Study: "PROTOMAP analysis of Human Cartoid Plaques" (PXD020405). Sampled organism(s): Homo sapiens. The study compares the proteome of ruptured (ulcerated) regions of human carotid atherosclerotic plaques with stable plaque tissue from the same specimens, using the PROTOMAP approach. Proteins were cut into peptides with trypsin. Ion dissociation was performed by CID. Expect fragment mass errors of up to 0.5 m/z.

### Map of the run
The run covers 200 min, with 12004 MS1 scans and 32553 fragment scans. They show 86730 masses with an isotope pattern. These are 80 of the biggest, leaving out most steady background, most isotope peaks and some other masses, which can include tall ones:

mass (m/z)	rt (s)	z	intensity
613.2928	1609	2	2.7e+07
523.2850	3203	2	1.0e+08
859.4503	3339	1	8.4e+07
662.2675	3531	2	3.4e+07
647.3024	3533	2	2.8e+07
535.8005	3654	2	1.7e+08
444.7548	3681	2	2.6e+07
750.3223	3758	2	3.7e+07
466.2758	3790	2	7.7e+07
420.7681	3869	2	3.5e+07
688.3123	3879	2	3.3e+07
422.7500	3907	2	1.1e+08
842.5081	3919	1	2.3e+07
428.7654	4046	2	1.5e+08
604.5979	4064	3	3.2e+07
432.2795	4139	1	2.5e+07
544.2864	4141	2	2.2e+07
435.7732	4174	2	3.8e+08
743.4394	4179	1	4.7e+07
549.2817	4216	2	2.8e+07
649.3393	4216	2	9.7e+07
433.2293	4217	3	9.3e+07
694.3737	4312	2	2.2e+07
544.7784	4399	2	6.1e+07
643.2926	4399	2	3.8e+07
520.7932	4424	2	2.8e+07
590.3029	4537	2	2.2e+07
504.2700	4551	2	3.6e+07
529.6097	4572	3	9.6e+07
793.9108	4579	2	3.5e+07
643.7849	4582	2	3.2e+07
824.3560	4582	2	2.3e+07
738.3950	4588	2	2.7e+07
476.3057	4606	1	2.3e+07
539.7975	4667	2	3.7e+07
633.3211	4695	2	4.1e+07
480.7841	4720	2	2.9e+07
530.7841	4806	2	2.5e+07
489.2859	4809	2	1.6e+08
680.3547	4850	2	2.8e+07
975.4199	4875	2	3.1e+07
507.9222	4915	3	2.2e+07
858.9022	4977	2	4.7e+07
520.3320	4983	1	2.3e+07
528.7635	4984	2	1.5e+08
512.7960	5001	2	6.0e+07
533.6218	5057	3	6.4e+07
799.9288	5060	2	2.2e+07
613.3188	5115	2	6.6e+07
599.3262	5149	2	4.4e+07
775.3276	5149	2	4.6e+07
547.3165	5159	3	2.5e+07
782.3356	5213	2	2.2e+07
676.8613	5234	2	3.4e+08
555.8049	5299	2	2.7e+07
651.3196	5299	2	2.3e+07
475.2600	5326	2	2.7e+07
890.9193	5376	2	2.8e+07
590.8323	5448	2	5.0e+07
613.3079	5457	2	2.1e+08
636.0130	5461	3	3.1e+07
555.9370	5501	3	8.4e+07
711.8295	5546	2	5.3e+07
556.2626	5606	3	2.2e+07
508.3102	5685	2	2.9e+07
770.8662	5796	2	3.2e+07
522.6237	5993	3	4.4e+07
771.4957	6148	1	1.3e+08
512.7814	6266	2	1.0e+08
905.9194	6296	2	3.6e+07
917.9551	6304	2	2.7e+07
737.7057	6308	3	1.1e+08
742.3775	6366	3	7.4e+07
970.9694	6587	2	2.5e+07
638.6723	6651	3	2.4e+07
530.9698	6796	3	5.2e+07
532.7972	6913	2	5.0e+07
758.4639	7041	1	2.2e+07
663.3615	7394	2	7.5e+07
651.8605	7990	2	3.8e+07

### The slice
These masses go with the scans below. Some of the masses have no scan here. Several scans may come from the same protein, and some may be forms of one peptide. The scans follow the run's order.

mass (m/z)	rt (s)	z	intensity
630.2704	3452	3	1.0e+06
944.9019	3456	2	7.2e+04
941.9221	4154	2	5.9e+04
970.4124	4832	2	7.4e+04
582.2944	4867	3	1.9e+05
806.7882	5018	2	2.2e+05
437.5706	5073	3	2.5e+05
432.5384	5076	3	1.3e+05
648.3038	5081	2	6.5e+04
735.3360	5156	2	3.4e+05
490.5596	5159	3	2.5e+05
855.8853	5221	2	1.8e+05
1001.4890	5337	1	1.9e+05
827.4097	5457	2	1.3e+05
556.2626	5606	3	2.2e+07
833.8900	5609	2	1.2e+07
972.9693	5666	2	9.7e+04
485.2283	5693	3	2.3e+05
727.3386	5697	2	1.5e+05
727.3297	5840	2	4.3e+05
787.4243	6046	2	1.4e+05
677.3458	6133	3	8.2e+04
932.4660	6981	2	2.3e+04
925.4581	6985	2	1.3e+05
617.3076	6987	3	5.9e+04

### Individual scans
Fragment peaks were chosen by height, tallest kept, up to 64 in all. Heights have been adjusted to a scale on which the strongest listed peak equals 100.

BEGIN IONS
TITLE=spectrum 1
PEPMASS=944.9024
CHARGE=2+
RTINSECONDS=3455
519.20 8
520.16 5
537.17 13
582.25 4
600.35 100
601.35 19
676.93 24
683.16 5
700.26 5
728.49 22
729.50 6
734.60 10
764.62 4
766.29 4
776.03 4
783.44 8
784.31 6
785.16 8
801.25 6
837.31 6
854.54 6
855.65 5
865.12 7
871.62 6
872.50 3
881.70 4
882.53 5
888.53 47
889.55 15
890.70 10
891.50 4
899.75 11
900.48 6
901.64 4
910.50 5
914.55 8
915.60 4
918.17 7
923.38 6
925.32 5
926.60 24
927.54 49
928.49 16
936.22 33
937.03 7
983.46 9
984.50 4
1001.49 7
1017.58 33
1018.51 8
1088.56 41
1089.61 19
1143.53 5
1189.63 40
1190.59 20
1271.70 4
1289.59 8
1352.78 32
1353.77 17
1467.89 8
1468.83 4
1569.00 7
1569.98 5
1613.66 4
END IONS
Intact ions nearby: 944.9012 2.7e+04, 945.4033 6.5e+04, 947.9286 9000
Fragment ions:
519.20 → b4-H2O
537.17 → b4
600.35 → y5
601.35 → y5 M+1
676.93 → y11++
700.26 → b5
728.49 → y6
729.50 → y6 M+1
734.60 → y12++
801.25 → b6
865.12 → y14++
888.53 → y7
889.55 → y7 M+1
936.22 → precursor-H2O++
983.46 → b8-H2O
984.50 → b8-H2O M+1
1001.49 → b8
1017.58 → y8
1018.51 → y8 M+1
1088.56 → y9
1089.61 → y9 M+1
1143.53 → b9-H2O
1189.63 → y10
1190.59 → y10 M+1
1289.59 → b10
1352.78 → y11
1353.77 → y11 M+1
1613.66 → b13
Proposed sequence: C[+57.0215]C[+57.0215]TDYTAEC[+57.0215]KPQVTR
How sure: confident

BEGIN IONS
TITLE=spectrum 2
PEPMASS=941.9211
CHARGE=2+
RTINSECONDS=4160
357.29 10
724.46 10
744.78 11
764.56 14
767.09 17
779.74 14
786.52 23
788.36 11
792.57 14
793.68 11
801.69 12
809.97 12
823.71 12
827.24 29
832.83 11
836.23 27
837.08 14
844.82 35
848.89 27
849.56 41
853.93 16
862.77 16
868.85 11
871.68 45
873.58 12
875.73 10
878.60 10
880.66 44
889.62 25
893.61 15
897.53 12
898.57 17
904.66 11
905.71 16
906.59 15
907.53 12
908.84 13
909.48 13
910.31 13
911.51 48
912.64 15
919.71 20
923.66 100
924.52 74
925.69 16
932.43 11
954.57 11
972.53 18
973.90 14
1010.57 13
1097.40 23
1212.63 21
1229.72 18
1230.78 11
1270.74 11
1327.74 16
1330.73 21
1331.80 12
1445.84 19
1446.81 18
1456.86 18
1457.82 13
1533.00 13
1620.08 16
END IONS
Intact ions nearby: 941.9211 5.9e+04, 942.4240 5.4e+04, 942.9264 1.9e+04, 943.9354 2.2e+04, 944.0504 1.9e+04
Fragment ions:
767.09 → b14++
786.52 → b7
873.58 → b8
880.66 → b17-H2O++
889.62 → b17++
911.51 → y9
912.64 → y9 M+1
954.57 → b9-H2O
972.53 → b9
1010.57 → y10
1212.63 → y12
1229.72 → b11
1230.78 → b11 M+1
1327.74 → y13
1330.73 → b12
1331.80 → b12 M+1
1445.84 → b13
1446.81 → b13 M+1
Proposed sequence: LEAIEDDSVKETDSSSAS
How sure: confident

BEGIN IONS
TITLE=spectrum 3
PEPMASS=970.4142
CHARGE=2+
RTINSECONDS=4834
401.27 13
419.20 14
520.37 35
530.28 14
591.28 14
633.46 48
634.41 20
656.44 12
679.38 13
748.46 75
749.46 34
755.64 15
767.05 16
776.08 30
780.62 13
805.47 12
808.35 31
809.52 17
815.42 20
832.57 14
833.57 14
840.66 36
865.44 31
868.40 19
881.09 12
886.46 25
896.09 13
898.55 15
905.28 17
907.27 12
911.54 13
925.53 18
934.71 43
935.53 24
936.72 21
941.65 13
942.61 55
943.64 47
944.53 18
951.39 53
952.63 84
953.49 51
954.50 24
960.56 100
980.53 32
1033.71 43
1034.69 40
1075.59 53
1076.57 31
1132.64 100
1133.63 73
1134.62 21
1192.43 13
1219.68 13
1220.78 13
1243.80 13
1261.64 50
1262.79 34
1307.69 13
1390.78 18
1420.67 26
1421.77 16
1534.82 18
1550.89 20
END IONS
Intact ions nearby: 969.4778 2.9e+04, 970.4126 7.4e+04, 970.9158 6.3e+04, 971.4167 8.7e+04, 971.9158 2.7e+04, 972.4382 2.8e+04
Fragment ions:
520.37 → y5
633.46 → y6
634.41 → y6 M+1
679.38 → b5
748.46 → y7
749.46 → y7 M+1
767.05 → y14-H2O++
776.08 → y14++
808.35 → b6
809.52 → b6 M+1
840.66 → y15++
865.44 → b7
960.56 → y9
980.53 → b8
1075.59 → y10
1076.57 → y10 M+1
1132.64 → y11
1133.63 → y11 M+1
1192.43 → b10
1261.64 → y12
1262.79 → y12 M+1
1307.69 → b11
1390.78 → y13
1420.67 → b12
1421.77 → b12 M+1
1534.82 → b13
Proposed sequence: LFEC[+57.0215]EEGDPDDINSTAK
How sure: confident

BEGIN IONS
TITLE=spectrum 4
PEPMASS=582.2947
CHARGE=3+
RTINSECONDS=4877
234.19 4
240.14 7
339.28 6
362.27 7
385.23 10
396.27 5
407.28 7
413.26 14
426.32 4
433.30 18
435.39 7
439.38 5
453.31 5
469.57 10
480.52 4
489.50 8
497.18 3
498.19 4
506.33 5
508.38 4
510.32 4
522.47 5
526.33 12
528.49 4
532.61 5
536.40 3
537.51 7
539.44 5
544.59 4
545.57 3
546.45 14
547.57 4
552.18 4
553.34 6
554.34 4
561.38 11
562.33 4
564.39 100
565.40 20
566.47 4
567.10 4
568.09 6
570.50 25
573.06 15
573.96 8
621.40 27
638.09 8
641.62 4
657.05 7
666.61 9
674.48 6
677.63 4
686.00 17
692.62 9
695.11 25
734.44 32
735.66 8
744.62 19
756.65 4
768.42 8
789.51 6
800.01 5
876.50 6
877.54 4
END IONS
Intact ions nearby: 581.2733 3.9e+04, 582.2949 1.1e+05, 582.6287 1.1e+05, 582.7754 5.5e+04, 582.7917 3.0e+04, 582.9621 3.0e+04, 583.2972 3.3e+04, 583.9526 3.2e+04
Fragment ions:
234.19 → y2
240.14 → b2-H2O
362.27 → y3
396.27 → b4-H2O
433.30 → y4
489.50 → y9++
561.38 → y5
562.33 → y5 M+1
666.61 → y13++
674.48 → y6
686.00 → y14-H2O++
692.62 → b14++
695.11 → y14++
744.62 → y15++
768.42 → b8
789.51 → y7
876.50 → y8
877.54 → y8 M+1
Proposed sequence: EQVGGPSLTSDLQAQSK
How sure: confident

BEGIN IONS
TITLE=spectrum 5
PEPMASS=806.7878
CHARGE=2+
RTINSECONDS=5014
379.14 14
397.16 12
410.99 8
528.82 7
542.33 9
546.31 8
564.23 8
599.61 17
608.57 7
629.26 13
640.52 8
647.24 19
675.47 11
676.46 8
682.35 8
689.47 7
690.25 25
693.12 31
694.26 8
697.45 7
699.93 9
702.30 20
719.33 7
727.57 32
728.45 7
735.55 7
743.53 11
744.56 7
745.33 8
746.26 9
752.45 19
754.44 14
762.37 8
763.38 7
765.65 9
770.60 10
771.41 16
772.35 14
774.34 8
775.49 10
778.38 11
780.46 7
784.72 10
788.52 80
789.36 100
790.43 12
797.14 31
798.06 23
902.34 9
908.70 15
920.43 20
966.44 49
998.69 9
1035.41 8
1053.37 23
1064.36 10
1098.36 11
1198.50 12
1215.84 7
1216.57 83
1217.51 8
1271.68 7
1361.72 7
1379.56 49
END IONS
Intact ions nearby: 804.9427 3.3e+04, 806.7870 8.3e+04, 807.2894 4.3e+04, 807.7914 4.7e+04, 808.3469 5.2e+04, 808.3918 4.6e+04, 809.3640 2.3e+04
Fragment ions:
379.14 → y3-H2O
397.16 → y3
542.33 → y4-H2O
546.31 → b4-H2O
564.23 → b4
629.26 → y5-H2O
647.24 → y5
693.12 → b5
694.26 → b5 M+1
789.36 → b6-NH3 or y6-H2O
902.34 → y7-H2O
920.43 → y7
966.44 → b7
1035.41 → b8-H2O
1053.37 → b8
1198.50 → b9-H2O
1216.57 → b9
1217.51 → b9 M+1
1379.56 → b10
Proposed sequence: C[+57.0215]QC[+57.0215]DELC[+57.0215]SYYQS
How sure: confident

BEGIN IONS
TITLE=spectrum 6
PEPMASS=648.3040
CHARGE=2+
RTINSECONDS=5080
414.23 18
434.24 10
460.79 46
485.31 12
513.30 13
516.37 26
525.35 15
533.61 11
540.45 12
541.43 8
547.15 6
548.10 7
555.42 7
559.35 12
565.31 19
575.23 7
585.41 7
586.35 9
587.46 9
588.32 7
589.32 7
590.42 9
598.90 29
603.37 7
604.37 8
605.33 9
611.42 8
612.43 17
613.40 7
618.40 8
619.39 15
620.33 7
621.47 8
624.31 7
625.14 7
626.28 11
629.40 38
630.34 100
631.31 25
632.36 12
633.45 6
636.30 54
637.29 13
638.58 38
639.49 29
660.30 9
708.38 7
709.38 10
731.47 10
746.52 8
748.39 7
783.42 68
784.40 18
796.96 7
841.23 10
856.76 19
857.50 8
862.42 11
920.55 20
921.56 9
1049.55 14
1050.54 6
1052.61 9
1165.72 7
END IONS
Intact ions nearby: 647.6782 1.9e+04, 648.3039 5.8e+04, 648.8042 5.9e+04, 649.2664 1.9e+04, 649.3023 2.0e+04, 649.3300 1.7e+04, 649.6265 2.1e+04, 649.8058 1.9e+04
Fragment ions:
434.24 → y3
460.79 → y7++
485.31 → a4
513.30 → b4
525.35 → y8++
565.31 → y4
598.90 → y9++
618.40 → y5-H2O
636.30 → y5
637.29 → y5 M+1
660.30 → b5
731.47 → b6
783.42 → y6
784.40 → y6 M+1
862.42 → b7
920.55 → y7
921.56 → y7 M+1
1049.55 → y8
1050.54 → y8 M+1
Proposed sequence: VFEHFAMMQR
How sure: confident

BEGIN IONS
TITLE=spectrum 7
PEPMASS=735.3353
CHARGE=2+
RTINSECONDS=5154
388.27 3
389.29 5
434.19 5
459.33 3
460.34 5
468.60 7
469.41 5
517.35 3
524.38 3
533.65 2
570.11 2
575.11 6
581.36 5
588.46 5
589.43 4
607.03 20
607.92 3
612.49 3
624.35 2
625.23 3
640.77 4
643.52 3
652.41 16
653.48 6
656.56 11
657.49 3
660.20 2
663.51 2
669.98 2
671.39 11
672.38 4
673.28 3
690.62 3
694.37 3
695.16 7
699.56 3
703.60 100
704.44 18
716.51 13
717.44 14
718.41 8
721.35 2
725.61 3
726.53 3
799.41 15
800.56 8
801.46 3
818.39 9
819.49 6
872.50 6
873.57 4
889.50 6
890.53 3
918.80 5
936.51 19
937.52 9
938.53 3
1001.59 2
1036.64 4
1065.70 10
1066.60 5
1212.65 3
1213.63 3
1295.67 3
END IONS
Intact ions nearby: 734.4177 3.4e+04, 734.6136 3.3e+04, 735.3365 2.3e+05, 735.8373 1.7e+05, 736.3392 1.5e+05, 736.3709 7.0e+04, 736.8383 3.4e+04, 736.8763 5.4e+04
Fragment ions:
434.19 → y3
581.36 → y4
607.03 → y9++
652.41 → y5
656.56 → y10++
671.39 → b6
672.38 → b6 M+1
799.41 → y6
800.56 → y6 M+1
818.39 → b7
819.49 → b7 M+1
889.50 → b8
890.53 → b8 M+1
936.51 → y7
937.52 → y7 M+1
1036.64 → b9
1065.70 → y8
1066.60 → y8 M+1
1212.65 → y9
1213.63 → y9 M+1
1295.67 → b11
Proposed sequence: SAVFEHFAM[+15.9949]MQR
How sure: fairly confident
Not ruled out: SAVFEHFAMM[+15.9949]QR - doubtful

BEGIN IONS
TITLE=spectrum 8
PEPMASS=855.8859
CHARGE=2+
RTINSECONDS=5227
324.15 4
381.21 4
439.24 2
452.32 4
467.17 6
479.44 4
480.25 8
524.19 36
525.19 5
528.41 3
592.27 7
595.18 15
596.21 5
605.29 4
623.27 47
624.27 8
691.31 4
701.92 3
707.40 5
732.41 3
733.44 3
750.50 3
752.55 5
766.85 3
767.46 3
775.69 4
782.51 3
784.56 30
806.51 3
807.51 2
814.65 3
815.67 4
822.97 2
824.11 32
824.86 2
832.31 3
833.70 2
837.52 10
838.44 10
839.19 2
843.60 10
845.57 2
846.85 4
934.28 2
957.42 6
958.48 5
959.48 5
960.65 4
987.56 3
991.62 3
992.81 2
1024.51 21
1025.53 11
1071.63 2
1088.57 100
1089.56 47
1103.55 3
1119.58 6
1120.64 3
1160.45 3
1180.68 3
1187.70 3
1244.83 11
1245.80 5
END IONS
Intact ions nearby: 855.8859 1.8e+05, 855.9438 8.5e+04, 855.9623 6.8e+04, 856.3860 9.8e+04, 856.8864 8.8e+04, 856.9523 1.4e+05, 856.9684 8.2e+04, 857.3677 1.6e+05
Fragment ions:
439.24 → a3
467.17 → b3
524.19 → b4
525.19 → b4 M+1
592.27 → y6
595.18 → a5
605.29 → b5-H2O
623.27 → b5
624.27 → b5 M+1
707.40 → y7
784.56 → y15++
806.51 → y8
987.56 → b9-NH3
991.62 → y10
1088.57 → y11
1089.56 → y11 M+1
1119.58 → b10
1120.64 → b10 M+1
1187.70 → y12
1244.83 → y13
1245.80 → y13 M+1
Proposed sequence: [+27.9949]-DWHGVPGQVDAAM[+15.9949]AGR
How sure: fairly confident

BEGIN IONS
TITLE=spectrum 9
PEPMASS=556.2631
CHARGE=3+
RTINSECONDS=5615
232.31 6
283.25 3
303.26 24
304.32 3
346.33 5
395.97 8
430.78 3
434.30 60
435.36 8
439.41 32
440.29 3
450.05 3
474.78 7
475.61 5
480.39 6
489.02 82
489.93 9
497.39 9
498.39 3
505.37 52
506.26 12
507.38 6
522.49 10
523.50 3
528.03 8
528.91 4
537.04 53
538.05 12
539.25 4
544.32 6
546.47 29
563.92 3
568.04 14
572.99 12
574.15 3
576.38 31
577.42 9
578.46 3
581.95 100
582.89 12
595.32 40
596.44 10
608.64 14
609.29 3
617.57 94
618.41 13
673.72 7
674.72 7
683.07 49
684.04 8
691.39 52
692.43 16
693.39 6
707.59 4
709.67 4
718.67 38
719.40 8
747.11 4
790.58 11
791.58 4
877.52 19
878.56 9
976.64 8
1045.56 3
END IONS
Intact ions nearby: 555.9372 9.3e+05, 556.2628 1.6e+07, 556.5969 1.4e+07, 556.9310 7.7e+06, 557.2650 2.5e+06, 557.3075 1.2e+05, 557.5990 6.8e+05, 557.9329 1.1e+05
Fragment ions:
232.31 → y2
303.26 → y3
346.33 → y7++
395.97 → y8++
434.30 → y4
435.36 → y4 M+1
439.41 → b8++
489.02 → b9++
505.37 → y5
506.26 → y5 M+1
537.04 → y11++
546.47 → b10++
572.99 → b11-H2O++
576.38 → y6
577.42 → y6 M+1
581.95 → b11++
595.32 → b5
596.44 → b5 M+1
608.64 → b12-H2O++
617.57 → b12++
683.07 → b13++
691.39 → y7
718.67 → b14++
747.11 → b15++
790.58 → y8
791.58 → y8 M+1
877.52 → b8
878.56 → b8 M+1
976.64 → b9
Proposed sequence: DWHGVPGQVDAAMAGR
How sure: confident

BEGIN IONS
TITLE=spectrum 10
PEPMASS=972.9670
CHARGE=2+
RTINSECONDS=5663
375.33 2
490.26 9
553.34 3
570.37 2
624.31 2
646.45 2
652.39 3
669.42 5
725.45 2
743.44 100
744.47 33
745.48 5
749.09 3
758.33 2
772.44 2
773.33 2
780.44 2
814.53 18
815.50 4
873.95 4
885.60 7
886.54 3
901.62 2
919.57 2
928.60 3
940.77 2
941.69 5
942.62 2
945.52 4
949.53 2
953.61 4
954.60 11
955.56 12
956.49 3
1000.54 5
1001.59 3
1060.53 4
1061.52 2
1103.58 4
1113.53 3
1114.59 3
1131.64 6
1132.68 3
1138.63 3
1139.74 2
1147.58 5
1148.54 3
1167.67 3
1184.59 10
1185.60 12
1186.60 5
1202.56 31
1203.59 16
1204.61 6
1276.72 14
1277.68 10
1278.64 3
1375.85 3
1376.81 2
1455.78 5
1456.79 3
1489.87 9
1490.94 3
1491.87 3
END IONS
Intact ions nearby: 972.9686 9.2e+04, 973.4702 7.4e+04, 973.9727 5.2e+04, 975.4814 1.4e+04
Fragment ions:
375.33 → y3
490.26 → y4
553.34 → b6-NH3
570.37 → b6
646.45 → y6
652.39 → b7-NH3
669.42 → b7
725.45 → y7-H2O
743.44 → y7
744.47 → y7 M+1
780.44 → b8-H2O
814.53 → y8
815.50 → y8 M+1
885.60 → y9
886.54 → y9 M+1
928.60 → b9-NH3
945.52 → b9
1000.54 → y10
1001.59 → y10 M+1
1060.53 → b10
1061.52 → b10 M+1
1103.58 → a11
1113.53 → b11-H2O
1131.64 → b11
1132.68 → b11 M+1
1147.58 → y11
1148.54 → y11 M+1
1184.59 → b12-H2O
1185.60 → b12-NH3
1186.60 → b12-NH3 M+1
1202.56 → b12
1203.59 → b12 M+1
1276.72 → y12
1277.68 → y12 M+1
1375.85 → y13
1376.81 → y13 M+1
1455.78 → b15
1456.79 → b15 M+1
1489.87 → y14
1490.94 → y14 M+1
Proposed sequence: VGGEINVEM[+15.9949]DAAPGVDLSR
How sure: confident

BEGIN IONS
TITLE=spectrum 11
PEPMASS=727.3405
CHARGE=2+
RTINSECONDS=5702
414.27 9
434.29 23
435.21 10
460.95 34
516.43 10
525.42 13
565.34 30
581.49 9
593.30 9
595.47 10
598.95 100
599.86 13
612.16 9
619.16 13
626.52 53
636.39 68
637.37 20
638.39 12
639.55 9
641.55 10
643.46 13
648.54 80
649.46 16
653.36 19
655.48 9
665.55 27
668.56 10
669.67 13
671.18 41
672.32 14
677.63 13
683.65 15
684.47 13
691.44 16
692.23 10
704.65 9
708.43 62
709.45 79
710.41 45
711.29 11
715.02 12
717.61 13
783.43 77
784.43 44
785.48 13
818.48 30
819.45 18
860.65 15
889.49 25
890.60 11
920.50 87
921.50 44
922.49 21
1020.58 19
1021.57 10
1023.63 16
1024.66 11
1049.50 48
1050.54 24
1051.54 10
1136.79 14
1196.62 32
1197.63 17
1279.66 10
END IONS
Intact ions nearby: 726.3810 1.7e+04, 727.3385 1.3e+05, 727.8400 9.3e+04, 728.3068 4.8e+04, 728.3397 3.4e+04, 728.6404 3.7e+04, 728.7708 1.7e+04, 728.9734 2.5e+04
Compared with scan 7, the neutral mass is about 15.99 Da lighter. Shared peaks include scan 7's b7, b8 and y3. Shifted by that mass: that scan's b9 to 1020.58, b11 to 1279.66, y4 to 565.34, y5 to 636.39, y6 to 783.43.
Fragment ions:
434.29 → y3
460.95 → y7++
525.42 → y8++
565.34 → y4
598.95 → y9++
636.39 → y5
637.37 → y5 M+1
648.54 → y10++
653.36 → b6-H2O
783.43 → y6
784.43 → y6 M+1
818.48 → b7
819.45 → b7 M+1
889.49 → b8
890.60 → b8 M+1
920.50 → y7
921.50 → y7 M+1
1020.58 → b9
1021.57 → b9 M+1
1049.50 → y8
1050.54 → y8 M+1
1196.62 → y9
1197.63 → y9 M+1
1279.66 → b11
Proposed sequence: SAVFEHFAMMQR
How sure: confident

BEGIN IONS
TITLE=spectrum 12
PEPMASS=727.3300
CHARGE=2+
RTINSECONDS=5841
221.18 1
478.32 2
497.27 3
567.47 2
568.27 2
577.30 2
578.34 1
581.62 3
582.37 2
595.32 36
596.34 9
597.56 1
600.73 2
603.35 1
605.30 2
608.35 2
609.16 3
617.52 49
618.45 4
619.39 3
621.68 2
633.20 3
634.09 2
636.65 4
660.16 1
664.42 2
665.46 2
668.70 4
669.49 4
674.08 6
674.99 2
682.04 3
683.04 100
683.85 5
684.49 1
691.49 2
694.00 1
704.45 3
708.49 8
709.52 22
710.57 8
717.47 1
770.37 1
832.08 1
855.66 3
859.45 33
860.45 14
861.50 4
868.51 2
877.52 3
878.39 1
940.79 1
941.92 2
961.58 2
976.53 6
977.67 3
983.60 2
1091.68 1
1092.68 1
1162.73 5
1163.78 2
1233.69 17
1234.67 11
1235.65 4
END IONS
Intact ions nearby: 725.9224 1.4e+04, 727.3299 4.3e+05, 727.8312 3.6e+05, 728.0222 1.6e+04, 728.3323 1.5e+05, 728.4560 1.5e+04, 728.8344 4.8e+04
Against scan 9, this peptide measures about 213.12 Da lighter. Recurring here: that scan's b5, b8, b9, b12++ and b13++. Moved by the same mass: scan 9's y4 to 221.18 (y2 here).
Fragment ions:
221.18 → y2
567.47 → a5
595.32 → b5
596.34 → b5 M+1
617.52 → b12++
683.04 → b13++
859.45 → y9
877.52 → b8
878.39 → b8 M+1
976.53 → b9
977.67 → b9 M+1
1162.73 → b11
1163.78 → b11 M+1
1233.69 → b12
1234.67 → b12 M+1
Proposed sequence: DWHGVPGQVDAAMA
How sure: confident

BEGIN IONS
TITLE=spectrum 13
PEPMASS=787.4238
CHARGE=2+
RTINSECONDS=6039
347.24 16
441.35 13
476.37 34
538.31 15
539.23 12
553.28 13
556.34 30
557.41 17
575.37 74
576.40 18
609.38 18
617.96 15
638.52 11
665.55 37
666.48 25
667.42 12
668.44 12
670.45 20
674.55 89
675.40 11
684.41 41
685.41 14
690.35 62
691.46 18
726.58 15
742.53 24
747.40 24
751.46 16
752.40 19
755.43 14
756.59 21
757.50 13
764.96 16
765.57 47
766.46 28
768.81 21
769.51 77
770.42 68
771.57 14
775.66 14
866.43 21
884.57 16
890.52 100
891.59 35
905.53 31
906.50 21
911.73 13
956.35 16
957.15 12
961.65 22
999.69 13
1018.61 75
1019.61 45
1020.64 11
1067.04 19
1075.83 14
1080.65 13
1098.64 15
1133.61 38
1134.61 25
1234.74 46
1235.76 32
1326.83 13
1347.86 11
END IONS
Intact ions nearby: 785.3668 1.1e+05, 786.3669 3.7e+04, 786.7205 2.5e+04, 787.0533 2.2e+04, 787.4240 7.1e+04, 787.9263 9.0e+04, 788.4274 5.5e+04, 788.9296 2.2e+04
Fragment ions:
347.24 → y3
441.35 → b4
476.37 → y4
538.31 → b5-H2O
556.34 → b5
575.37 → y5
576.40 → y5 M+1
617.96 → y12++
674.55 → y13++
684.41 → b7
685.41 → b7 M+1
690.35 → y6
691.46 → y6 M+1
765.57 → b8-H2O
766.46 → b8-H2O M+1
884.57 → b9
890.52 → y8
891.59 → y8 M+1
961.65 → y9
999.69 → b10
1018.61 → y10
1019.61 → y10 M+1
1080.65 → b11-H2O
1098.64 → b11
1133.61 → y11
1134.61 → y11 M+1
1234.74 → y12
1235.76 → y12 M+1
1347.86 → y13
Proposed sequence: LLLTDGAVTDVEATR
How sure: confident

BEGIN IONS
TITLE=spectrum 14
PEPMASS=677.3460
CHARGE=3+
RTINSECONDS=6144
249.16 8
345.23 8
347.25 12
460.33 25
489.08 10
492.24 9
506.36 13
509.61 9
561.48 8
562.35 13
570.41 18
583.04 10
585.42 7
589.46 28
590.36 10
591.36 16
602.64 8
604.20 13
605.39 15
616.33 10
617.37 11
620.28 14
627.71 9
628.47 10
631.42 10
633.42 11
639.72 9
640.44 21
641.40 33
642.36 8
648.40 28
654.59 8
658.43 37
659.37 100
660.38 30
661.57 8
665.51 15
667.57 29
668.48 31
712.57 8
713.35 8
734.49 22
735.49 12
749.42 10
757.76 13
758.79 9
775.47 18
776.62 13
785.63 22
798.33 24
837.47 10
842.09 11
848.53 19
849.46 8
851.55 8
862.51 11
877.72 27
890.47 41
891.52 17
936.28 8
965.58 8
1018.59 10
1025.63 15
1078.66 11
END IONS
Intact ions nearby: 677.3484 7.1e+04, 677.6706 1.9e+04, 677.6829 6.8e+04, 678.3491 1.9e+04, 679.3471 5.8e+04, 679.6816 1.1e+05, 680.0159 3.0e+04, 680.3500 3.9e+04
Fragment ions:
347.25 → y3
460.33 → y4
506.36 → b9++
561.48 → b10-H2O++
570.41 → b10++
589.46 → y5
590.36 → y5 M+1
591.36 → y10++
648.40 → y11++ or y17+++
660.38 → y6
661.57 → y6 M+1
734.49 → b7
735.49 → b7 M+1
775.47 → y7
785.63 → b14++
842.09 → b15++
848.53 → b8
849.46 → b8 M+1
877.72 → b16++
890.47 → y8
891.52 → y8 M+1
936.28 → y16++
1018.59 → y9
Proposed sequence: SAIVHLINYQDDAELATR picked at isotope +1
How sure: leaning
Not ruled out: SAIVHLIN[+0.9840]YQDDAELATR - doubtful

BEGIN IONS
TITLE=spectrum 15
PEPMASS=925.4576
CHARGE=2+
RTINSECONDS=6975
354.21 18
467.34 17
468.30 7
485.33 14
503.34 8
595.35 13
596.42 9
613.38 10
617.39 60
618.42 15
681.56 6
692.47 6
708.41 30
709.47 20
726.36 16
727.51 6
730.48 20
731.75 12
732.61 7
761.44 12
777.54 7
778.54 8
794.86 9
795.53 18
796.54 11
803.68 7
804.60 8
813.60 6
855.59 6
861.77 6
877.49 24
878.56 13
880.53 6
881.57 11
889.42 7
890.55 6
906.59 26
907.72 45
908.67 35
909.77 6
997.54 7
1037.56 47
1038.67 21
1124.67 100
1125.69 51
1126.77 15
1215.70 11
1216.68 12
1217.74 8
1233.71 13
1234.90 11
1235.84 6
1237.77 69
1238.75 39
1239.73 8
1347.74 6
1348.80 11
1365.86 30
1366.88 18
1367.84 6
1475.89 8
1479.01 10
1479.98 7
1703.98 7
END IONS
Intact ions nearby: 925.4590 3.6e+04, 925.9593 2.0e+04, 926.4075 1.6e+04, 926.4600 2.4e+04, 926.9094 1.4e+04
Fragment ions:
354.21 → b3-H2O
467.34 → b4-H2O
485.33 → b4
503.34 → y4
595.35 → b5-H2O
613.38 → b5
617.39 → y5
618.42 → y5 M+1
708.41 → b6-H2O
726.36 → b6
727.51 → b6 M+1
730.48 → y6
795.53 → b7-H2O
813.60 → b7
877.49 → y7
878.56 → y7 M+1
1037.56 → y8
1038.67 → y8 M+1
1124.67 → y9
1125.69 → y9 M+1
1215.70 → b10-H2O
1216.68 → b10-NH3
1217.74 → b10-NH3 M+1
1233.71 → b10
1234.90 → b10 M+1
1237.77 → y10
1238.75 → y10 M+1
1348.80 → y11-NH3
1365.86 → y11
1366.88 → y11 M+1
1475.89 → b12
1479.01 → y12
1479.98 → y12 M+1
Proposed sequence: ENQLQLSC[+57.0215]FINQEVK
How sure: confident

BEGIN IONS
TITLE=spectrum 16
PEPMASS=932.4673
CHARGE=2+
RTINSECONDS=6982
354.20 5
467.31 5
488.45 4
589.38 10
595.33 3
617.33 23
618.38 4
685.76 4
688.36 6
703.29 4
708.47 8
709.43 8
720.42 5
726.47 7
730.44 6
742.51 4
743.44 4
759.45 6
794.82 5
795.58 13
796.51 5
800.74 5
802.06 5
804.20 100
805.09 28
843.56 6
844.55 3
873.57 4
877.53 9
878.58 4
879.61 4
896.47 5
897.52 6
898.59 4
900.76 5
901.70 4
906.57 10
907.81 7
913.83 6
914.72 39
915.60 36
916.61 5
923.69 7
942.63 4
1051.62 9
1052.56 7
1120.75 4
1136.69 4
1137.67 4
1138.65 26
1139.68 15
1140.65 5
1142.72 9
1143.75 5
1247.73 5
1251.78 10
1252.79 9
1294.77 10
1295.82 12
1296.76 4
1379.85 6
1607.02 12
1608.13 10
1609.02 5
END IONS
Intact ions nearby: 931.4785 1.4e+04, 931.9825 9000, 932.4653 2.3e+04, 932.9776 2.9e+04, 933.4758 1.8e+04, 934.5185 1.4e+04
Compared with scan 15, this peptide measures about 14.02 Da heavier. The peaks in common include that scan's b6, y5, y6 and y7. Moved by the same mass: scan 15's b10 to 1247.73, y8 to 1051.62, y9 to 1138.65, y10 to 1251.78, y11 to 1379.85.
Fragment ions:
354.20 → b3-H2O
467.31 → b4-H2O
595.33 → b5-H2O
617.33 → y5
618.38 → y5 M+1
708.47 → b6-H2O
726.47 → b6
730.44 → y6
795.58 → b7-H2O
877.53 → y7
878.58 → y7 M+1
923.69 → precursor-H2O++
1051.62 → y8
1052.56 → y8 M+1
1120.75 → y9-H2O
1138.65 → y9
1139.68 → y9 M+1
1247.73 → b10
1251.78 → y10
1252.79 → y10 M+1
1379.85 → y11
Proposed sequence: ENQLQLSC[+71.0371]FINQEVK
How sure: leaning

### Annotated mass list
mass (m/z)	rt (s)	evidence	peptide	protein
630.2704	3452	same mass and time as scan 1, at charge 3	C[+57.0215]C[+57.0215]TDYTAEC[+57.0215]KPQVTR	VTN
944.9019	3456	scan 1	C[+57.0215]C[+57.0215]TDYTAEC[+57.0215]KPQVTR	VTN
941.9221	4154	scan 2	LEAIEDDSVKETDSSSAS	USP14
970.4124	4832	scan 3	LFEC[+57.0215]EEGDPDDINSTAK	DCTN4
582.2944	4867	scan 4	EQVGGPSLTSDLQAQSK	VTN
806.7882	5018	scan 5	C[+57.0215]QC[+57.0215]DELC[+57.0215]SYYQS	VTN
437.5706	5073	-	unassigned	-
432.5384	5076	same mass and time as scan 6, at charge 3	VFEHFAMMQR	VTN
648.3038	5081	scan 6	VFEHFAMMQR	VTN
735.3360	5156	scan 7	SAVFEHFAM[+15.9949]MQR (site uncertain)	VTN
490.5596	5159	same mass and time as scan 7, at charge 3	SAVFEHFAM[+15.9949]MQR (site uncertain)	VTN
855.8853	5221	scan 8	[+27.9949]-DWHGVPGQVDAAM[+15.9949]AGR	VTN
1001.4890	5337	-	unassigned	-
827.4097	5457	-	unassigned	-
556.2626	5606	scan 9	DWHGVPGQVDAAMAGR	VTN
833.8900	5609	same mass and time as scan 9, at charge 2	DWHGVPGQVDAAMAGR	VTN
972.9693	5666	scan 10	VGGEINVEM[+15.9949]DAAPGVDLSR	KRT17 (or a close relative), a contaminant
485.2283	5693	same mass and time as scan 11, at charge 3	SAVFEHFAMMQR	VTN
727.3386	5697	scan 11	SAVFEHFAMMQR	VTN
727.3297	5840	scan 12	DWHGVPGQVDAAMA	VTN
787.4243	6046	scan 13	LLLTDGAVTDVEATR	CPNE1
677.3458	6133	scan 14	SAIVHLINYQDDAELATR picked at isotope +1 (uncertain)	JUP, if the peptide is right
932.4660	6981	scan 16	ENQLQLSC[+71.0371]FINQEVK (uncertain)	USP14, if the peptide is right
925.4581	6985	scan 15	ENQLQLSC[+57.0215]FINQEVK	USP14
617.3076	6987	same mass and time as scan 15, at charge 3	ENQLQLSC[+57.0215]FINQEVK	USP14

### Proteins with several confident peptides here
- Scans 1, 4, 5, 6, 7, 8, 9, 11 and 12: 7 peptides of Vitronectin (VTN, P04004). These scans cover residues 38-64, 91-107, 299-310 and 338-353 of its 478 residues.
- Scans 2 and 15: 2 peptides of Ubiquitin carboxyl-terminal hydrolase 14 (USP14, P54578). These scans cover residues 215-232 and 270-284 of its 494 residues. Scan 16 may belong here too.